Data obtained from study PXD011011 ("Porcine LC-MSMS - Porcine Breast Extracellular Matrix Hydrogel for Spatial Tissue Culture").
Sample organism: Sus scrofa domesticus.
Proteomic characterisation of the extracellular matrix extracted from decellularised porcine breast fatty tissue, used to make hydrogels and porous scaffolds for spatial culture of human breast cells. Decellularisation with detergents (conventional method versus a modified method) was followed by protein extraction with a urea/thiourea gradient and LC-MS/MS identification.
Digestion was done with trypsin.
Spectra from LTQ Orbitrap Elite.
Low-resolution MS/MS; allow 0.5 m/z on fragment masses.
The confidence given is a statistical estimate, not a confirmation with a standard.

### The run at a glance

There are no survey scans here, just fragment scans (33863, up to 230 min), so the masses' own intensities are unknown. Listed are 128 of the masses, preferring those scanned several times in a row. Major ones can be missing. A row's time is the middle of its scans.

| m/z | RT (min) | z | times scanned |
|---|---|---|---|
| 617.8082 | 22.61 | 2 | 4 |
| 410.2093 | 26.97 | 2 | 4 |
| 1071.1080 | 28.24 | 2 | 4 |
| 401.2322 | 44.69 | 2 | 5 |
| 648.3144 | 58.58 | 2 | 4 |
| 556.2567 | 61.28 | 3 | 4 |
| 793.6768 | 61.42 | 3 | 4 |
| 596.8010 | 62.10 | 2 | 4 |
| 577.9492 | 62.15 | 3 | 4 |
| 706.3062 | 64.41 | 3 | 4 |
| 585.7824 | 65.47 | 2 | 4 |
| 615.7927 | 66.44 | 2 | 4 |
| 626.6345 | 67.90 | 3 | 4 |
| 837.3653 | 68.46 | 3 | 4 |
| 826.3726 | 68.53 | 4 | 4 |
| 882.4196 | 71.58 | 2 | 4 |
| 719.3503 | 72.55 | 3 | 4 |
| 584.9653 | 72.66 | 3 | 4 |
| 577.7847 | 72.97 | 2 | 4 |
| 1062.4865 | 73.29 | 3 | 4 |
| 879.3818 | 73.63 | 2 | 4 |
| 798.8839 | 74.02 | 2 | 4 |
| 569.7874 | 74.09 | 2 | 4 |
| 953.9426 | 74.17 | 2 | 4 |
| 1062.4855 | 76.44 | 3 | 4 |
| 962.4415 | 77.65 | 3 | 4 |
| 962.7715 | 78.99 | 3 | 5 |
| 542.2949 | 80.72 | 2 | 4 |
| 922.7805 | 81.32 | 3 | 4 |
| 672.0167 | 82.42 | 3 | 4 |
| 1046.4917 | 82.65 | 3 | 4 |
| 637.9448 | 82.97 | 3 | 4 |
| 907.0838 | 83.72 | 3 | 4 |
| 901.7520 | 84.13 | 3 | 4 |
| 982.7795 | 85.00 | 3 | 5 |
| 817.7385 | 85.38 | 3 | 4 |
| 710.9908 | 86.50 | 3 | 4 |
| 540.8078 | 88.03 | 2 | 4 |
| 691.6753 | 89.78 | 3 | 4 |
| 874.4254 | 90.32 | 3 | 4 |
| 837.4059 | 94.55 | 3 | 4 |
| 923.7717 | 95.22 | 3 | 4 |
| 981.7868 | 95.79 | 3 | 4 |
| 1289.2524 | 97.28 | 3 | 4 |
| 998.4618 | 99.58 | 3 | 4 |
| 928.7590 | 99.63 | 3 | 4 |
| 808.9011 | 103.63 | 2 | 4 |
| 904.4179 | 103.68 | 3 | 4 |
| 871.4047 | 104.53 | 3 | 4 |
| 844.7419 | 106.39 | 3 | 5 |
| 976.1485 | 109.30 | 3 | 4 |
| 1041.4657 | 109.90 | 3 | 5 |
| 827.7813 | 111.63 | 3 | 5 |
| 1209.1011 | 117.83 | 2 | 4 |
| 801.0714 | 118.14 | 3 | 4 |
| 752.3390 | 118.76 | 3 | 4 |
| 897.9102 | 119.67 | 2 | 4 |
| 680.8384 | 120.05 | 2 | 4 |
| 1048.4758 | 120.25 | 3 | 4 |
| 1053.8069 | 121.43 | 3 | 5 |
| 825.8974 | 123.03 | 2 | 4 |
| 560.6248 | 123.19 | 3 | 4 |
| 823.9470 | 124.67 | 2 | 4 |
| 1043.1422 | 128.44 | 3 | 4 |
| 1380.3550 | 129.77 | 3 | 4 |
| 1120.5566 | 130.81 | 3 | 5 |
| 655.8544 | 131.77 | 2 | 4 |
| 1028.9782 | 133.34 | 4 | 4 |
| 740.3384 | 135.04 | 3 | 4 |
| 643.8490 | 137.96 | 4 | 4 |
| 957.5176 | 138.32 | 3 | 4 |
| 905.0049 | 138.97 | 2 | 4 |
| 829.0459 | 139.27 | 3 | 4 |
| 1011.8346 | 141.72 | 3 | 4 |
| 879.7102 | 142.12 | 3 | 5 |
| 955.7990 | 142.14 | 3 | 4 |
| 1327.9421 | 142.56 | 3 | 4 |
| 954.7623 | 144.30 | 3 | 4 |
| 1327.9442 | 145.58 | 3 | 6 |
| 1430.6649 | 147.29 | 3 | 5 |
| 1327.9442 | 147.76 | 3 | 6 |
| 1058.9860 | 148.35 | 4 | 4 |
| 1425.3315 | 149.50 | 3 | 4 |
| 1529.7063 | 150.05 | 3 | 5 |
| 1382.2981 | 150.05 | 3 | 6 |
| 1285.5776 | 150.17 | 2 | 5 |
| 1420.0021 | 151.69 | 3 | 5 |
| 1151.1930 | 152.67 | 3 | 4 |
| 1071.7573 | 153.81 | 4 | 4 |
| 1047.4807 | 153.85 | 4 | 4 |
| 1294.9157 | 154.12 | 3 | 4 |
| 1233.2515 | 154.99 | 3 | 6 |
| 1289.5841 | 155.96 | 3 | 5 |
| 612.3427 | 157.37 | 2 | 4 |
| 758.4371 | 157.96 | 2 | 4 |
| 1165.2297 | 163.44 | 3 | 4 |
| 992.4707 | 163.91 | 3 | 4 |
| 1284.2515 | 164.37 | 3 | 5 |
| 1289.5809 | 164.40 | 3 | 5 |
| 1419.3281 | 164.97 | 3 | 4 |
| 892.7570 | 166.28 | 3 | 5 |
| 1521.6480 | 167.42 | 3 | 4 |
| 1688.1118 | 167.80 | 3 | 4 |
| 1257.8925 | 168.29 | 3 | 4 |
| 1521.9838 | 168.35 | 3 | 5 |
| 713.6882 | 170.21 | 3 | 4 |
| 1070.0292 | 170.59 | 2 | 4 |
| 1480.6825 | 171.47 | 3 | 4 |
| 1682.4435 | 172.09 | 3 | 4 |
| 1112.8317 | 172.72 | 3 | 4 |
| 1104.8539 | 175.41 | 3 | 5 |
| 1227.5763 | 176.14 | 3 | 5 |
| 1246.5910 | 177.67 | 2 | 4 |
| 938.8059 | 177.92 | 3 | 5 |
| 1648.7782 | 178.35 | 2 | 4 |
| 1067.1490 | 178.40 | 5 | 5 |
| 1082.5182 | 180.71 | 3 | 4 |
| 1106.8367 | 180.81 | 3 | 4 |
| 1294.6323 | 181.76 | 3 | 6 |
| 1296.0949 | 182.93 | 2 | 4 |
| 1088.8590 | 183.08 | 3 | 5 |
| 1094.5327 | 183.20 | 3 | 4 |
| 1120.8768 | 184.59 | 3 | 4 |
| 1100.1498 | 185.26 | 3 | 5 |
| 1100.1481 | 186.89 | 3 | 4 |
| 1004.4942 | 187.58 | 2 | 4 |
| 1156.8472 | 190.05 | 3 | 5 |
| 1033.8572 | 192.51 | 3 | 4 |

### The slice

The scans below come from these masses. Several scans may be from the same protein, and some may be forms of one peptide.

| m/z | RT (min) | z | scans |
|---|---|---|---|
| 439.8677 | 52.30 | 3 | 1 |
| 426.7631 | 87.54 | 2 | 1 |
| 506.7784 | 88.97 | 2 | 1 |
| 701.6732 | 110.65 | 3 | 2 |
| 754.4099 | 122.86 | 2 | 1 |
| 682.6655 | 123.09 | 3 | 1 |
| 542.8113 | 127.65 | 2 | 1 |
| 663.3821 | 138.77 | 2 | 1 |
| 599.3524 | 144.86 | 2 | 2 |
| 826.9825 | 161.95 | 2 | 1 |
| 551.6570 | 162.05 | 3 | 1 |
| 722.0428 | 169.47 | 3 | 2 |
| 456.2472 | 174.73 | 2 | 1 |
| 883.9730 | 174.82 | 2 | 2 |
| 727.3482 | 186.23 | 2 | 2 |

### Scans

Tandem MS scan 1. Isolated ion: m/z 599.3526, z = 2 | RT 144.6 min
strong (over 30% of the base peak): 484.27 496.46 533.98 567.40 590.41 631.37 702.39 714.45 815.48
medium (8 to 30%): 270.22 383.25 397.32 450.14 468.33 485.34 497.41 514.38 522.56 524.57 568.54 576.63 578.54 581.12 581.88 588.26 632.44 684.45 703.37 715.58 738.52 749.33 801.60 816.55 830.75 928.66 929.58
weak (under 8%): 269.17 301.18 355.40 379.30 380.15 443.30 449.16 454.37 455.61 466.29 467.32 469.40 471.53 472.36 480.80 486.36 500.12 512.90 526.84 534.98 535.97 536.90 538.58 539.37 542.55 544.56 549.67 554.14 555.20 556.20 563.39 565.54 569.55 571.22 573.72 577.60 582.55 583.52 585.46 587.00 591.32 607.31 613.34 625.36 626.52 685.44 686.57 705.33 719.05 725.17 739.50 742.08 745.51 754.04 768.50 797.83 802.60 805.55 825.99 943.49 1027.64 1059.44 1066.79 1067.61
What each peak is: 269.17: y2 +HL, 397.32: y3 +Q, 484.27: y4 +S, 631.37: y5 +F, 702.39: y6 +A, 815.48: y7 +I, 928.66: y8 +L, 1027.64: y9 +V, 514.38: y9 2+, 270.22: b3 +GLV, 383.25: b4 +L, 496.46: b5 +I, 567.40: b6 +A, 714.45: b7 +F, 801.60: b8 +S, 929.58: b9 +Q, 1066.79: b10 +H, 533.98: b10 2+, 466.29: y4-H2O, 613.34: y5-H2O, 684.45: y6-H2O, 355.40: a4, 590.41: p-H2O 2+, 485.34: y4 isotope, 497.41: b5 isotope, 568.54: b6 isotope, 632.44: y5 isotope, 703.37: y6 isotope, 715.58: b7 isotope, 802.60: b8 isotope, 816.55: y7 isotope, 1067.61: b10 isotope
Candidate: GLVLIAFSQHL [confident]
From: Albumin (ALB, P08835)

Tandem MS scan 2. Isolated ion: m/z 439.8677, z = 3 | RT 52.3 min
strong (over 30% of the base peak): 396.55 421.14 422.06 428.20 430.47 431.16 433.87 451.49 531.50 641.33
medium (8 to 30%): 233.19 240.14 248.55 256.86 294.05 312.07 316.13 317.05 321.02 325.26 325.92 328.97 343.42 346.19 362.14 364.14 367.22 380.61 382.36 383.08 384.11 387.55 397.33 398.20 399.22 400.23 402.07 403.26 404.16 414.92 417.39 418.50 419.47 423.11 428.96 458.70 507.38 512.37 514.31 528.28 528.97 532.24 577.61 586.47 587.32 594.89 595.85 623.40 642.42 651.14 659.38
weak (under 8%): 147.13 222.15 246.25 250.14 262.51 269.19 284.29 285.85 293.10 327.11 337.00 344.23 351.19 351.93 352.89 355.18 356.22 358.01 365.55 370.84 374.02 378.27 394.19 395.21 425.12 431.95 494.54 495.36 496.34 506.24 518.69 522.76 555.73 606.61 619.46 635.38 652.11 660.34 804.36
What each peak is: 147.13: y1 +K, 246.25: y2 +V, 383.08: y3 +H, 512.37: y4 +E, 641.33: y5 +E, 804.36: y6 +Y, 451.49: y7 2+ +P, 531.50: y8 2+ +C[+57.0215], 514.31: b4, 240.14: b2-NH3, 399.22: b3-H2O, 586.47: b9 2+ or y9-H2O 2+, 433.87: p-H2O 3+, 384.11: y3 isotope
Candidate: QQC[+57.0215]PYEEHVK [confident]
From: Albumin (ALB, P08835)

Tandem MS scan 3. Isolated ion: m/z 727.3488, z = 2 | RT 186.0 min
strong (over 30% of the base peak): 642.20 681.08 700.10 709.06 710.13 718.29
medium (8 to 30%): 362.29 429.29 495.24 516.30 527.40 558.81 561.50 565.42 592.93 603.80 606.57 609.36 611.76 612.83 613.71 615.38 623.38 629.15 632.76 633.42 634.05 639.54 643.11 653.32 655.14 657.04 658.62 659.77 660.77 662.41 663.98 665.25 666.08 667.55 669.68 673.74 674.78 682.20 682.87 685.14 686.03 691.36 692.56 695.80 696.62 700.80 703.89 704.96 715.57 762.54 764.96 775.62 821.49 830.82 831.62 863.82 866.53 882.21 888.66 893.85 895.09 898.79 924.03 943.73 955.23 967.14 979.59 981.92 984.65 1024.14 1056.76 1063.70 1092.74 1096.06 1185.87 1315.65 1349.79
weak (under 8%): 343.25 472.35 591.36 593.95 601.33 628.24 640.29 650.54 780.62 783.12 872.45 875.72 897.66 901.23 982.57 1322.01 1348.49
What each peak is: 561.50: y4, 821.49: y6 +FL, 979.59: y8 +GT, 1092.74: y9 +L, 362.29: b3 +DVF, 633.42: b6 +LGT, 780.62: b7 +F, 893.85: b8 +L, 1056.76: b9 +Y, 1185.87: b10 +E, 762.54: b7-H2O, 875.72: b8-H2O, 718.29: p-H2O 2+
Candidate: DVFLGTFLYEYS [leaning]
From: a variant or close relative of Albumin (ALB, P08835), if the peptide is right

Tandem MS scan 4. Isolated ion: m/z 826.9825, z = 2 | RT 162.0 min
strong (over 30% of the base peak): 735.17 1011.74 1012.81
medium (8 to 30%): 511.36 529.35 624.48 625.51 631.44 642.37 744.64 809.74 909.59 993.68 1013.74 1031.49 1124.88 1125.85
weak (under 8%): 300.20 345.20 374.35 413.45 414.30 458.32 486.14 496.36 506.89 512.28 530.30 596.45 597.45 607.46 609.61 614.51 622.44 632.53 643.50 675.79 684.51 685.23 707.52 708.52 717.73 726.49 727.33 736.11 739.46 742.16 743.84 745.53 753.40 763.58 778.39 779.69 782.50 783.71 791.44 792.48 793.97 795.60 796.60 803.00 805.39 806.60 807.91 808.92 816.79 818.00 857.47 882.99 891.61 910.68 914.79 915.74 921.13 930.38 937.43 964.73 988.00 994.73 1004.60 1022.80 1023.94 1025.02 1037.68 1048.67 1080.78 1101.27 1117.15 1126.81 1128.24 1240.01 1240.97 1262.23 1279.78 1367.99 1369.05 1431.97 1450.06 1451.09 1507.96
What each peak is: 374.35: y4, 631.44: y7 +GSL, 744.64: y8 +L, 914.79: y10 +GL, 1011.74: y11 +P, 1124.88: y12 +L, 1367.99: y14 +QD, 735.17: y15 2+ +T, 529.35: b5, 642.37: b6 +L, 739.46: b7 +P, 796.60: b8 +G, 909.59: b9 +L, 1022.80: b10 +L, 1279.78: b13 +GSL, 1450.06: b15 +GL, 993.68: y11-H2O, 511.36: b5-H2O, 624.48: b6-H2O, 891.61: b9-H2O, 1004.60: b10-H2O, 1431.97: b15-H2O, 530.30: b5 isotope, 632.53: y7 isotope, 643.50: b6 isotope, 745.53: y8 isotope, 910.68: b9 isotope, 1012.81: y11 isotope, 1023.94: b10 isotope, 1125.85: y12 isotope, 1369.05: y14 isotope, 1451.09: b15 isotope
Candidate: AITQDLPGLLGSLGLGK [confident]
From: Sarcalumenin (SRL, F1RK48)

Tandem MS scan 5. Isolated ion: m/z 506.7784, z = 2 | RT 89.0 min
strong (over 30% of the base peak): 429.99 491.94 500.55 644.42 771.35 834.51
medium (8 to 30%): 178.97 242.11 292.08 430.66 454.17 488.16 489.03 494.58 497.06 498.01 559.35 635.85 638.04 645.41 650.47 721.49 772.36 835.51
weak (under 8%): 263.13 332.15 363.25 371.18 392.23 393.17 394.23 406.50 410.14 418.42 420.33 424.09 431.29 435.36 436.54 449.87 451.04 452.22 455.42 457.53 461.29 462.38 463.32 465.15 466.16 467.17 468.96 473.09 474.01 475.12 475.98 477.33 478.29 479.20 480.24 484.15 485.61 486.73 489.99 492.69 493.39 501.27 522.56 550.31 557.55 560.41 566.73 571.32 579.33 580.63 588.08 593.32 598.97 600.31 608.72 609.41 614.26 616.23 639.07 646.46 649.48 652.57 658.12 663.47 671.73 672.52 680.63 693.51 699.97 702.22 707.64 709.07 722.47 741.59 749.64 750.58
What each peak is: 178.97: y1 +C[+57.0215], 292.08: y2 +L, 363.25: y3 +A, 559.35: y5 +PV, 771.35: y7 +PD, 242.11: b2 +LK, 454.17: b4 +PD, 650.47: b6 +PV, 721.49: b7 +A, 834.51: b8 +L, 498.01: p-H2O 2+, 560.41: y5 isotope, 722.47: b7 isotope, 772.36: y7 isotope, 835.51: b8 isotope
Candidate: LKPDPVALC[+57.0215] [confident]
From: Albumin (ALB, P08835)

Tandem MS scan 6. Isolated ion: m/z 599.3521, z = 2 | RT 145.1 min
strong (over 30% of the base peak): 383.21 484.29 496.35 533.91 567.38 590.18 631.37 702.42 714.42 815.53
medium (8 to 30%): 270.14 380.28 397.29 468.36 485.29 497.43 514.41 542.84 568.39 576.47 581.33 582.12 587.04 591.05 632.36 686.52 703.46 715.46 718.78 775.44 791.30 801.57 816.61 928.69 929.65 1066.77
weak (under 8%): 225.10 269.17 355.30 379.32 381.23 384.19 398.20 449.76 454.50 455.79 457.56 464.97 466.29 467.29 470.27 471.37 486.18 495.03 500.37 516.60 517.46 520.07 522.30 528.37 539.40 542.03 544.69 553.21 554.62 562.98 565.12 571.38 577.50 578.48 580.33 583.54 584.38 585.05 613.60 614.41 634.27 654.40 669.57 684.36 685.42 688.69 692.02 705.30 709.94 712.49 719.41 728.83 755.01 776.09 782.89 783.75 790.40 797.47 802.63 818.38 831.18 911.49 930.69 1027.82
The same precursor as scan 1. Recurring here: scan 1's y2, y3, y4, y5, y6, y7, y8 and y9 2+.
What each peak is: 269.17: y2 +HL, 397.29: y3 +Q, 484.29: y4 +S, 631.37: y5 +F, 702.42: y6 +A, 815.53: y7 +I, 928.69: y8 +L, 514.41: y9 2+ +V, 270.14: b3 +GLV, 383.21: b4 +L, 496.35: b5 +I, 567.38: b6 +A, 714.42: b7 +F, 801.57: b8 +S, 929.65: b9 +Q, 1066.77: b10 +H, 533.91: b10 2+, 380.28: y3-NH3, 466.29: y4-H2O, 467.29: y4-NH3, 684.36: y6-H2O, 685.42: y6-NH3, 797.47: y7-H2O, 355.30: a4, 468.36: a5, 686.52: a7, 590.18: p-H2O 2+, 384.19: b4 isotope, 398.20: y3 isotope, 485.29: y4 isotope, 497.43: b5 isotope, 568.39: b6 isotope, 632.36: y5 isotope, 703.46: y6 isotope, 715.46: b7 isotope, 802.63: b8 isotope, 816.61: y7 isotope, 930.69: b9 isotope
Candidate: GLVLIAFSQHL [confident]
From: Albumin (ALB, P08835)

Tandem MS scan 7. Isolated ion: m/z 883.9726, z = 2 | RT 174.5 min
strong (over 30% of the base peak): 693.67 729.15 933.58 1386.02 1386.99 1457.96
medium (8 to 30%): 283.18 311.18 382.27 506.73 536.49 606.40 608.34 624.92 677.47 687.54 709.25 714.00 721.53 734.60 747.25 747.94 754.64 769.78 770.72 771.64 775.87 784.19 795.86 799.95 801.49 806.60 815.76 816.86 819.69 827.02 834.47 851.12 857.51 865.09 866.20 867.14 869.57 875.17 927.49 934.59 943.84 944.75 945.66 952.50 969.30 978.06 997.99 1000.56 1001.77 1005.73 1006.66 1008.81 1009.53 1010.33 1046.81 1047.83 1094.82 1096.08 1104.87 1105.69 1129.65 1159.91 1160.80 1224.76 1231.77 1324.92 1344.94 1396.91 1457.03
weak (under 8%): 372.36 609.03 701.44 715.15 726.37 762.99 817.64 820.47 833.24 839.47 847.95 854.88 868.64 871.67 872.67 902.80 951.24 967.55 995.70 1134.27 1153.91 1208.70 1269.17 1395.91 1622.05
What each peak is: 536.49: y4, 770.72: y6 +YA, 933.58: y7 +Y, 1046.81: y8 +L, 1159.91: y9 +L, 1386.02: y11 +PE, 693.67: y11 2+, 1457.03: y12 +A, 729.15: y12 2+, 311.18: b2 +FY, 382.27: b3 +A, 608.34: b5 +PE, 721.53: b6 +L, 834.47: b7 +L, 1160.80: b9 +YY, 1231.77: b10 +A, 1344.94: b11 +I, 1457.96: b12 +I, 283.18: a2, 875.17: p-H2O 2+, 934.59: y7 isotope, 1047.83: y8 isotope, 1386.99: y11 isotope
Candidate: FYAPELLYYAIIYK [confident]
From: Albumin (ALB, P08835)

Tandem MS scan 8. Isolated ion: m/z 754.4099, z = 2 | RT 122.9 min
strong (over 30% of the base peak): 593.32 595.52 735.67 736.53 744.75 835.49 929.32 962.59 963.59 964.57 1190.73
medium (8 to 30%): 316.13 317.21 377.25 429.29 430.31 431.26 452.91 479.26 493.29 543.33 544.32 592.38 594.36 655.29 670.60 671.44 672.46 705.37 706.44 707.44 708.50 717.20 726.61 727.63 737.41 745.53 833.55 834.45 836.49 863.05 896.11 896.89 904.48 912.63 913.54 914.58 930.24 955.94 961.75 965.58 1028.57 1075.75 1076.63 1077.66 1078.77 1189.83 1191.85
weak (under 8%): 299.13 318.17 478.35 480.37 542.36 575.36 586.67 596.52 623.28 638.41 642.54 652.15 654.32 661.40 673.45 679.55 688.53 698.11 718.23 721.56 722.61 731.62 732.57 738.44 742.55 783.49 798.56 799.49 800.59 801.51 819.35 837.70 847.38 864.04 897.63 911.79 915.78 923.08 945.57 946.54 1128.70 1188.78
What each peak is: 672.46: y6, 801.51: y7 +E, 914.58: y8 +L, 594.36: b5, 1190.73: b10, 783.49: y7-H2O, 897.63: y8-NH3, 316.13: b3-NH3, 429.29: b4-H2O, 430.31: b4-NH3, 819.35: b7-NH3, 1191.85: b10 isotope
Candidate: FGQNFLEKLIGIE [confident]
From: Sarcalumenin (SRL, F1RK48)

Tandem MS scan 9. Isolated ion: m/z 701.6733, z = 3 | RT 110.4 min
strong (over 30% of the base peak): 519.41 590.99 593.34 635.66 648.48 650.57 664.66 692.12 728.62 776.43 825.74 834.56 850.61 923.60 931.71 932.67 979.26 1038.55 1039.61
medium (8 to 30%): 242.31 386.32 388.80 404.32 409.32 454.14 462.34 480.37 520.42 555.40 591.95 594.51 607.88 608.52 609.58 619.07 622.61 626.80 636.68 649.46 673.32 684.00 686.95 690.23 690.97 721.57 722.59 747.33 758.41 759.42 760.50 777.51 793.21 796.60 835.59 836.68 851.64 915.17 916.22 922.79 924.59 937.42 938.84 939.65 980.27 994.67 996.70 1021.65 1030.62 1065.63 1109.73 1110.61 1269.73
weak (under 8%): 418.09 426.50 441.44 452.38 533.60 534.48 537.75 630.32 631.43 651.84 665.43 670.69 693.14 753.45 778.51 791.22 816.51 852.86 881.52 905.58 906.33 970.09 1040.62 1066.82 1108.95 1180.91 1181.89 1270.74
Compared with scan 5, this peptide measures about 1090.46 Da heavier. Recurring here: scan 5's b2, b6, b7 and b8. Moved by the same mass: scan 5's y1 to 1269.73 (y10 here).
What each peak is: 404.32: y3 +EQK, 519.41: y4 +D, 648.48: y5 +E, 776.43: y6 +Q, 388.80: y6 2+, 923.60: y7 +F, 462.34: y7 2+, 1038.55: y8 +D, 1109.73: y9 +A, 555.40: y9 2+, 1269.73: y10 +C[+57.0215], 635.66: y10 2+, 692.12: y11 2+ +L, 825.74: y14 2+ +PVA, 931.71: y16 2+ +PD, 242.31: b2 +LK, 650.57: b6, 721.57: b7 +A, 834.56: b8 +L, 418.09: b8 2+, 994.67: b9 +C[+57.0215], 1065.63: b10 +A, 590.99: b11 2+ +D, 664.66: b12 2+ +F, 728.62: b13 2+ +Q, 793.21: b14 2+ +E, 850.61: b15 2+ +D, 915.17: b16 2+ +E, 979.26: b17 2+ +Q, 386.32: y3-H2O, 759.42: y6-NH3, 905.58: y7-H2O, 534.48: b5-NH3, 970.09: b17-H2O 2+, 426.50: a4, 520.42: y4 isotope, 649.46: y5 isotope, 722.59: b7 isotope, 760.50: y6-NH3 isotope, 777.51: y6 isotope, 924.59: y7 isotope, 1039.61: y8 isotope, 1066.82: b10 isotope, 1110.61: y9 isotope, 1270.74: y10 isotope
Candidate: LKPDPVALC[+57.0215]ADFQEDEQK [confident]
From: Albumin (ALB, P08835)

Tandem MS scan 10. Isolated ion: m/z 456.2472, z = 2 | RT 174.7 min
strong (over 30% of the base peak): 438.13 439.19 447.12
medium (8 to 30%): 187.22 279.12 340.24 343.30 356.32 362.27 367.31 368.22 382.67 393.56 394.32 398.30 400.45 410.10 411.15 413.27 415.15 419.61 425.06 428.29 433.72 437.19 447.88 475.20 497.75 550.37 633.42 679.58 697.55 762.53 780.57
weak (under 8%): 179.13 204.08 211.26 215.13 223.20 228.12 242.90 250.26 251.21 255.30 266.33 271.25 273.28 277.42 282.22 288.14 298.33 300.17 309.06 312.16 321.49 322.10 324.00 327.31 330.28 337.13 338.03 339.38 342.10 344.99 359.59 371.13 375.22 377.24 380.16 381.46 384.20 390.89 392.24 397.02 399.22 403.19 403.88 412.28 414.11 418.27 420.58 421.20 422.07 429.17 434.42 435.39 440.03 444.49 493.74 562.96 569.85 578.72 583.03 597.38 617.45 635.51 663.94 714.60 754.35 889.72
What each peak is: 279.12: y2 +FL, 380.16: y3 +T, 437.19: y4 +G, 550.37: y5 +L, 697.55: y6 +F, 215.13: b2 +DV, 362.27: b3 +F, 475.20: b4 +L, 633.42: b6 +GT, 780.57: b7 +F, 762.53: b7-H2O, 187.22: a2, 447.12: p-H2O 2+
Candidate: DVFLGTFL [confident]
From: a variant or close relative of Albumin (ALB, P08835)

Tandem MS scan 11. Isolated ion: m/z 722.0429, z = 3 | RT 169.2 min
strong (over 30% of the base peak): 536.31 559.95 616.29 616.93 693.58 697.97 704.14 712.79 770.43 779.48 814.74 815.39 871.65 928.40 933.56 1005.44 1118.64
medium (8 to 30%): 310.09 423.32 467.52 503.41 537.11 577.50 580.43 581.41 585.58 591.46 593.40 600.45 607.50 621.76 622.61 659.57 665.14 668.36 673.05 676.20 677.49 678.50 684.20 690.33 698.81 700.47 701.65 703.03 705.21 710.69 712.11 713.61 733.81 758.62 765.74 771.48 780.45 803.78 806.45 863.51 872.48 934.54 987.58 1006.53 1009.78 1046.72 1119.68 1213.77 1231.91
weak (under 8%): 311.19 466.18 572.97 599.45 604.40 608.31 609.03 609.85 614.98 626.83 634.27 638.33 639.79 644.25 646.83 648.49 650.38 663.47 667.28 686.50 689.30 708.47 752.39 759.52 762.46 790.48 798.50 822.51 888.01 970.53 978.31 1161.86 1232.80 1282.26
Relative to scan 7, this peptide measures about 397.18 Da heavier. Recurring here: scan 7's y4, y6, y7, y8 and y11 2+. Shifted by that mass: scan 7's b2 to 708.47 (b5 here), b5 to 1005.44 (b8 here), b6 to 1118.64 (b9 here).
What each peak is: 310.09: y2 +YK, 423.32: y3 +I, 536.31: y4 +I, 607.50: y5 +A, 770.43: y6 +Y, 933.56: y7 +Y, 467.52: y7 2+, 1046.72: y8 +L, 580.43: y9 2+ +L, 693.58: y11 2+ +PE, 708.47: b5, 1005.44: b8 +APE, 503.41: b8 2+, 1118.64: b9 +L, 559.95: b9 2+, 616.29: b10 2+ +L, 697.97: b11 2+ +Y, 814.74: b13 2+ +YA, 871.65: b14 2+ +I, 928.40: b15 2+ +I, 1009.78: b16 2+ +Y, 752.39: y6-H2O, 690.33: b5-H2O, 779.48: b6 or b12 2+, 537.11: y4 isotope, 608.31: y5 isotope, 771.48: y6 isotope, 934.54: y7 isotope, 1006.53: b8 isotope, 1119.68: b9 isotope
Candidate: HPYFYAPELLYYAIIYK [confident]
From: Albumin (ALB, P08835)

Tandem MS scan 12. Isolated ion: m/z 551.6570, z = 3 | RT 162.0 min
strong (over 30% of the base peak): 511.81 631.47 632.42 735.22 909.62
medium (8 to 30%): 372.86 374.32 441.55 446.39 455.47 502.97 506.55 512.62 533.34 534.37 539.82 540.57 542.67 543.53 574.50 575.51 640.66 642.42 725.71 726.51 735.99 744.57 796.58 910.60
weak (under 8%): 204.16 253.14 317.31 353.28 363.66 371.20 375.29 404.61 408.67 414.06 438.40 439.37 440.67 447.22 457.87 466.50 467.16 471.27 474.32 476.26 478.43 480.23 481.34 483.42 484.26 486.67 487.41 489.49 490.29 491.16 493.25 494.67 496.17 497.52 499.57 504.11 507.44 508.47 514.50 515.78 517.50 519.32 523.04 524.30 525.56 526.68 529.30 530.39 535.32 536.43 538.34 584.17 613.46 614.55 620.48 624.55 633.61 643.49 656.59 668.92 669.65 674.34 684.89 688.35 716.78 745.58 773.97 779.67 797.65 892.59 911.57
The same neutral mass as scan 4, at another charge and at about the same time. Recurring here: scan 4's b5, b6, b8, b9, y4, y7, y8 and y15 2+.
What each peak is: 204.16: y2 +GK, 317.31: y3 +L, 374.32: y4 +G, 487.41: y5 +L, 574.50: y6 +S, 631.47: y7 +G, 744.57: y8 +L, 372.86: y8 2+, 506.55: y11 2+ +PGL, 735.22: y15 2+, 529.30: b5, 642.42: b6 +L, 796.58: b8 +PG, 909.62: b9 +L, 455.47: b9 2+, 511.81: b10 2+ +L, 540.57: b11 2+ +G, 640.66: b13 2+ +SL, 725.71: b15 2+ +GL, 613.46: y7-H2O, 446.39: b9-H2O 2+, 502.97: b10-H2O 2+, 530.39: b5 isotope, 614.55: y7-H2O isotope, 632.42: y7 isotope, 643.49: b6 isotope, 745.58: y8 isotope, 797.65: b8 isotope, 910.60: b9 isotope
Candidate: AITQDLPGLLGSLGLGK [confident]
From: Sarcalumenin (SRL, F1RK48)

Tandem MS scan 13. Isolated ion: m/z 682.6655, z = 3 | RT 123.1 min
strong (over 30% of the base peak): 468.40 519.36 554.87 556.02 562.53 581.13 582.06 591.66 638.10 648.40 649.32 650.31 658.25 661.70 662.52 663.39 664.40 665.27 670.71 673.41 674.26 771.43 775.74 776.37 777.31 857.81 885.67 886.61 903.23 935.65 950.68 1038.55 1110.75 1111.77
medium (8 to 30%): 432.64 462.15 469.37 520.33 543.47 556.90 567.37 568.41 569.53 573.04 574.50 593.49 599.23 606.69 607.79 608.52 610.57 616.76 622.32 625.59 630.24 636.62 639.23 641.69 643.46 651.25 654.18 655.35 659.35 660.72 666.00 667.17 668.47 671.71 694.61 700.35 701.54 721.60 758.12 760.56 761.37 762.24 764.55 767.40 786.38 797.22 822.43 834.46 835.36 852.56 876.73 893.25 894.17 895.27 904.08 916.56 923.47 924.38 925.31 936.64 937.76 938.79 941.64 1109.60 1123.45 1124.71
Compared with scan 9, this peptide measures about 57.02 Da lighter. The peaks in common include scan 9's b7, b8, y4, y5, y6, y7, y8 and y9. Moved by the same mass, divided by the ion's charge: scan 9's b11 2+ to 562.53, b14 2+ to 764.55, b16 2+ to 886.61, b17 2+ to 950.68, y14 2+ to 797.22.
What each peak is: 519.36: y4, 648.40: y5 +E, 776.37: y6 +Q, 923.47: y7 +F, 1038.55: y8 +D, 1109.60: y9 +A, 797.22: y14 2+, 903.23: y16 2+ +PD, 650.31: b6, 721.60: b7 +A, 834.46: b8 +L, 562.53: b11 2+ +CAD, 764.55: b14 2+ +FQE, 886.61: b16 2+ +DE, 950.68: b17 2+ +Q, 520.33: y4 isotope, 649.32: y5 isotope, 835.36: b8 isotope, 924.38: y7 isotope
Candidate: LKPDPVALCADFQEDEQK [confident]
From: Albumin (ALB, P08835)

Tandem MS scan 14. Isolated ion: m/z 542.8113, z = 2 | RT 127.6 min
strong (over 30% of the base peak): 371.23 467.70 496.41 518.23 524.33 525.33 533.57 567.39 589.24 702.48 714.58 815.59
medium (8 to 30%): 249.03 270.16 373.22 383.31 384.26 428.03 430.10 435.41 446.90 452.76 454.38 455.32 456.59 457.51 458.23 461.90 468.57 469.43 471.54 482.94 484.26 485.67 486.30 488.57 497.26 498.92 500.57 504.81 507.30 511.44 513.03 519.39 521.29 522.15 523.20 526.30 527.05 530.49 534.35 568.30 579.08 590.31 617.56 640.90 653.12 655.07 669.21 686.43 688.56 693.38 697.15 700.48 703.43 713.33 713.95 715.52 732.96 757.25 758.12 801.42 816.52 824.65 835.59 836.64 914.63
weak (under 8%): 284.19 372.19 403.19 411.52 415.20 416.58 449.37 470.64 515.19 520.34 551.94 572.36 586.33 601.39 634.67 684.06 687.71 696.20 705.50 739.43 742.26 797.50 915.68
Against scan 6, this peptide measures about 113.08 Da lighter. Shared peaks include that scan's b3, b4, b5, b6, b7 and b8. Shifted by that mass: that scan's y3 to 284.19 (y2 here), y4 to 371.23 (y3 here), y5 to 518.23 (y4 here), y6 to 589.24 (y5 here), y7 to 702.48 (y6 here).
What each peak is: 284.19: y2 +QH, 371.23: y3 +S, 518.23: y4 +F, 589.24: y5 +A, 702.48: y6 +I, 815.59: y7 +L, 914.63: y8 +V, 270.16: b3 +GLV, 383.31: b4 +L, 496.41: b5 +I, 567.39: b6 +A, 714.58: b7 +F, 801.42: b8 +S, 572.36: y5-NH3, 797.50: y7-H2O, 533.57: p-H2O 2+, 372.19: y3 isotope, 497.26: b5 isotope, 519.39: y4 isotope, 568.30: b6 isotope, 590.31: y5 isotope, 703.43: y6 isotope, 715.52: b7 isotope, 816.52: y7 isotope, 915.68: y8 isotope
Candidate: GLVLIAFSQH [confident]
From: Albumin (ALB, P08835)

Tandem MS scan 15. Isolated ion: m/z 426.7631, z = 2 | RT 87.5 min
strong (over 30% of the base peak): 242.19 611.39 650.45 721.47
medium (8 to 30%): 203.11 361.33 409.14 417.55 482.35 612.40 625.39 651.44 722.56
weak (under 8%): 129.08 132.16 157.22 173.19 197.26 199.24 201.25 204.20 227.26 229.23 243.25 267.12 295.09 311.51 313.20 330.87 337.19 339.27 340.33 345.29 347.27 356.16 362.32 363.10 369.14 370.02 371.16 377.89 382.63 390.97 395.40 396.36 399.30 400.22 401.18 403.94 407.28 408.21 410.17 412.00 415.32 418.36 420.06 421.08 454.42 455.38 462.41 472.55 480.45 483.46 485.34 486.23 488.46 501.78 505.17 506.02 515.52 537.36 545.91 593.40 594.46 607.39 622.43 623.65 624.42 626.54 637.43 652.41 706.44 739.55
Compared with scan 5, the neutral mass is about 160.03 Da lighter. Shared peaks include that scan's b2, b4, b6 and b7. Shifted by that mass: that scan's y2 to 132.16 (y1 here), y3 to 203.11 (y2 here), y5 to 399.30 (y4 here), y7 to 611.39 (y6 here).
What each peak is: 132.16: y1 +L, 203.11: y2 +A, 399.30: y4 +PV, 611.39: y6 +PD, 739.55: y7 +K, 242.19: b2 +LK, 454.42: b4 +PD, 650.45: b6 +PV, 721.47: b7 +A, 361.33: b7 2+ or y7-H2O 2+, 400.22: y4 isotope, 455.38: b4 isotope, 612.40: y6 isotope, 651.44: b6 isotope, 722.56: b7 isotope
Candidate: LKPDPVAL [confident]
From: Albumin (ALB, P08835)

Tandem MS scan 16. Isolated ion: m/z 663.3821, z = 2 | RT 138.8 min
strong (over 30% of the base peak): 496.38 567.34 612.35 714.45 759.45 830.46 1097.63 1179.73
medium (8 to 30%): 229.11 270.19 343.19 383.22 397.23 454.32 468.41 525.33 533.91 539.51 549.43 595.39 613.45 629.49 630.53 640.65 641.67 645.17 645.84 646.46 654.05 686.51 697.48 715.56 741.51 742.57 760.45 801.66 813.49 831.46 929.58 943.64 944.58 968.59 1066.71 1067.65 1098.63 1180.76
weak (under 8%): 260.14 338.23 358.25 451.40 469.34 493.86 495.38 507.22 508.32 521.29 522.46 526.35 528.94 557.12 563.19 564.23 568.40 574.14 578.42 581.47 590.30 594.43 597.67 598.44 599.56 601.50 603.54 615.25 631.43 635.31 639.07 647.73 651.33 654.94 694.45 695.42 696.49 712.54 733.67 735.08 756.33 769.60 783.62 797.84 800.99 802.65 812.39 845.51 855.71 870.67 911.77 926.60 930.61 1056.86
Relative to scan 1, this peptide measures about 128.06 Da heavier. The peaks in common include that scan's b4, b5, b6, b7, b8, b9, b10 and b10 2+. Moved by the same mass: that scan's y2 to 397.23 (y3 here), y3 to 525.33 (y4 here), y4 to 612.35 (y5 here), y5 to 759.45 (y6 here), y6 to 830.46 (y7 here).
What each peak is: 260.14: y2 +LQ, 397.23: y3 +H, 525.33: y4 +Q, 612.35: y5 +S, 759.45: y6 +F, 830.46: y7 +A, 943.64: y8 +I, 270.19: b3 +GLV, 383.22: b4 +L, 496.38: b5 +I, 567.34: b6 +A, 714.45: b7 +F, 801.66: b8 +S, 929.58: b9 +Q, 1066.71: b10 +H, 533.91: b10 2+, 1179.73: b11 +L, 594.43: y5-H2O, 595.39: y5-NH3, 812.39: y7-H2O, 926.60: y8-NH3, 549.43: b6-H2O, 696.49: b7-H2O, 468.41: a5, 686.51: a7, 526.35: y4 isotope, 568.40: b6 isotope, 613.45: y5 isotope, 715.56: b7 isotope, 760.45: y6 isotope, 802.65: b8 isotope, 831.46: y7 isotope, 930.61: b9 isotope, 944.58: y8 isotope, 1067.65: b10 isotope, 1180.76: b11 isotope
Candidate: GLVLIAFSQHLQ [confident]
From: Albumin (ALB, P08835)

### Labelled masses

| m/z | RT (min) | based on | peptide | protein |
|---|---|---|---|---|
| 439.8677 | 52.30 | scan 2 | QQC[+57.0215]PYEEHVK | ALB |
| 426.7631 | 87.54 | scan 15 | LKPDPVAL | ALB |
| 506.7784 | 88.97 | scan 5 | LKPDPVALC[+57.0215] | ALB |
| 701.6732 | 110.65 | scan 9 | LKPDPVALC[+57.0215]ADFQEDEQK | ALB |
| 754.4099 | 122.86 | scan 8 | FGQNFLEKLIGIE | SRL |
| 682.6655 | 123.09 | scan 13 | LKPDPVALCADFQEDEQK | ALB |
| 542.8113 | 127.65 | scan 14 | GLVLIAFSQH | ALB |
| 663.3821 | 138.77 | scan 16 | GLVLIAFSQHLQ | ALB |
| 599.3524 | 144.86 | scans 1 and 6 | GLVLIAFSQHL | ALB |
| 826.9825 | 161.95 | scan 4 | AITQDLPGLLGSLGLGK | SRL |
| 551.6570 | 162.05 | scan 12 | AITQDLPGLLGSLGLGK | SRL |
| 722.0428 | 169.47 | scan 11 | HPYFYAPELLYYAIIYK | ALB |
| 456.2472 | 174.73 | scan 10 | DVFLGTFL | a variant or close relative of ALB |
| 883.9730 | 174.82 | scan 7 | FYAPELLYYAIIYK | ALB |
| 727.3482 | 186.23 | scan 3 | DVFLGTFLYEYS (uncertain) | a variant or close relative of ALB, if the peptide is right |

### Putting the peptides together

- Scans 1, 2, 5, 6, 7, 9, 10, 11, 13, 14, 15 and 16: 10 peptides of Albumin (ALB, P08835) or of its close relatives. Scan 3 may belong here too.
- Scans 4, 8 and 12: 2 peptides of Sarcalumenin (SRL, F1RK48). These scans cover residues 496-508 and 765-781 of its 804 residues.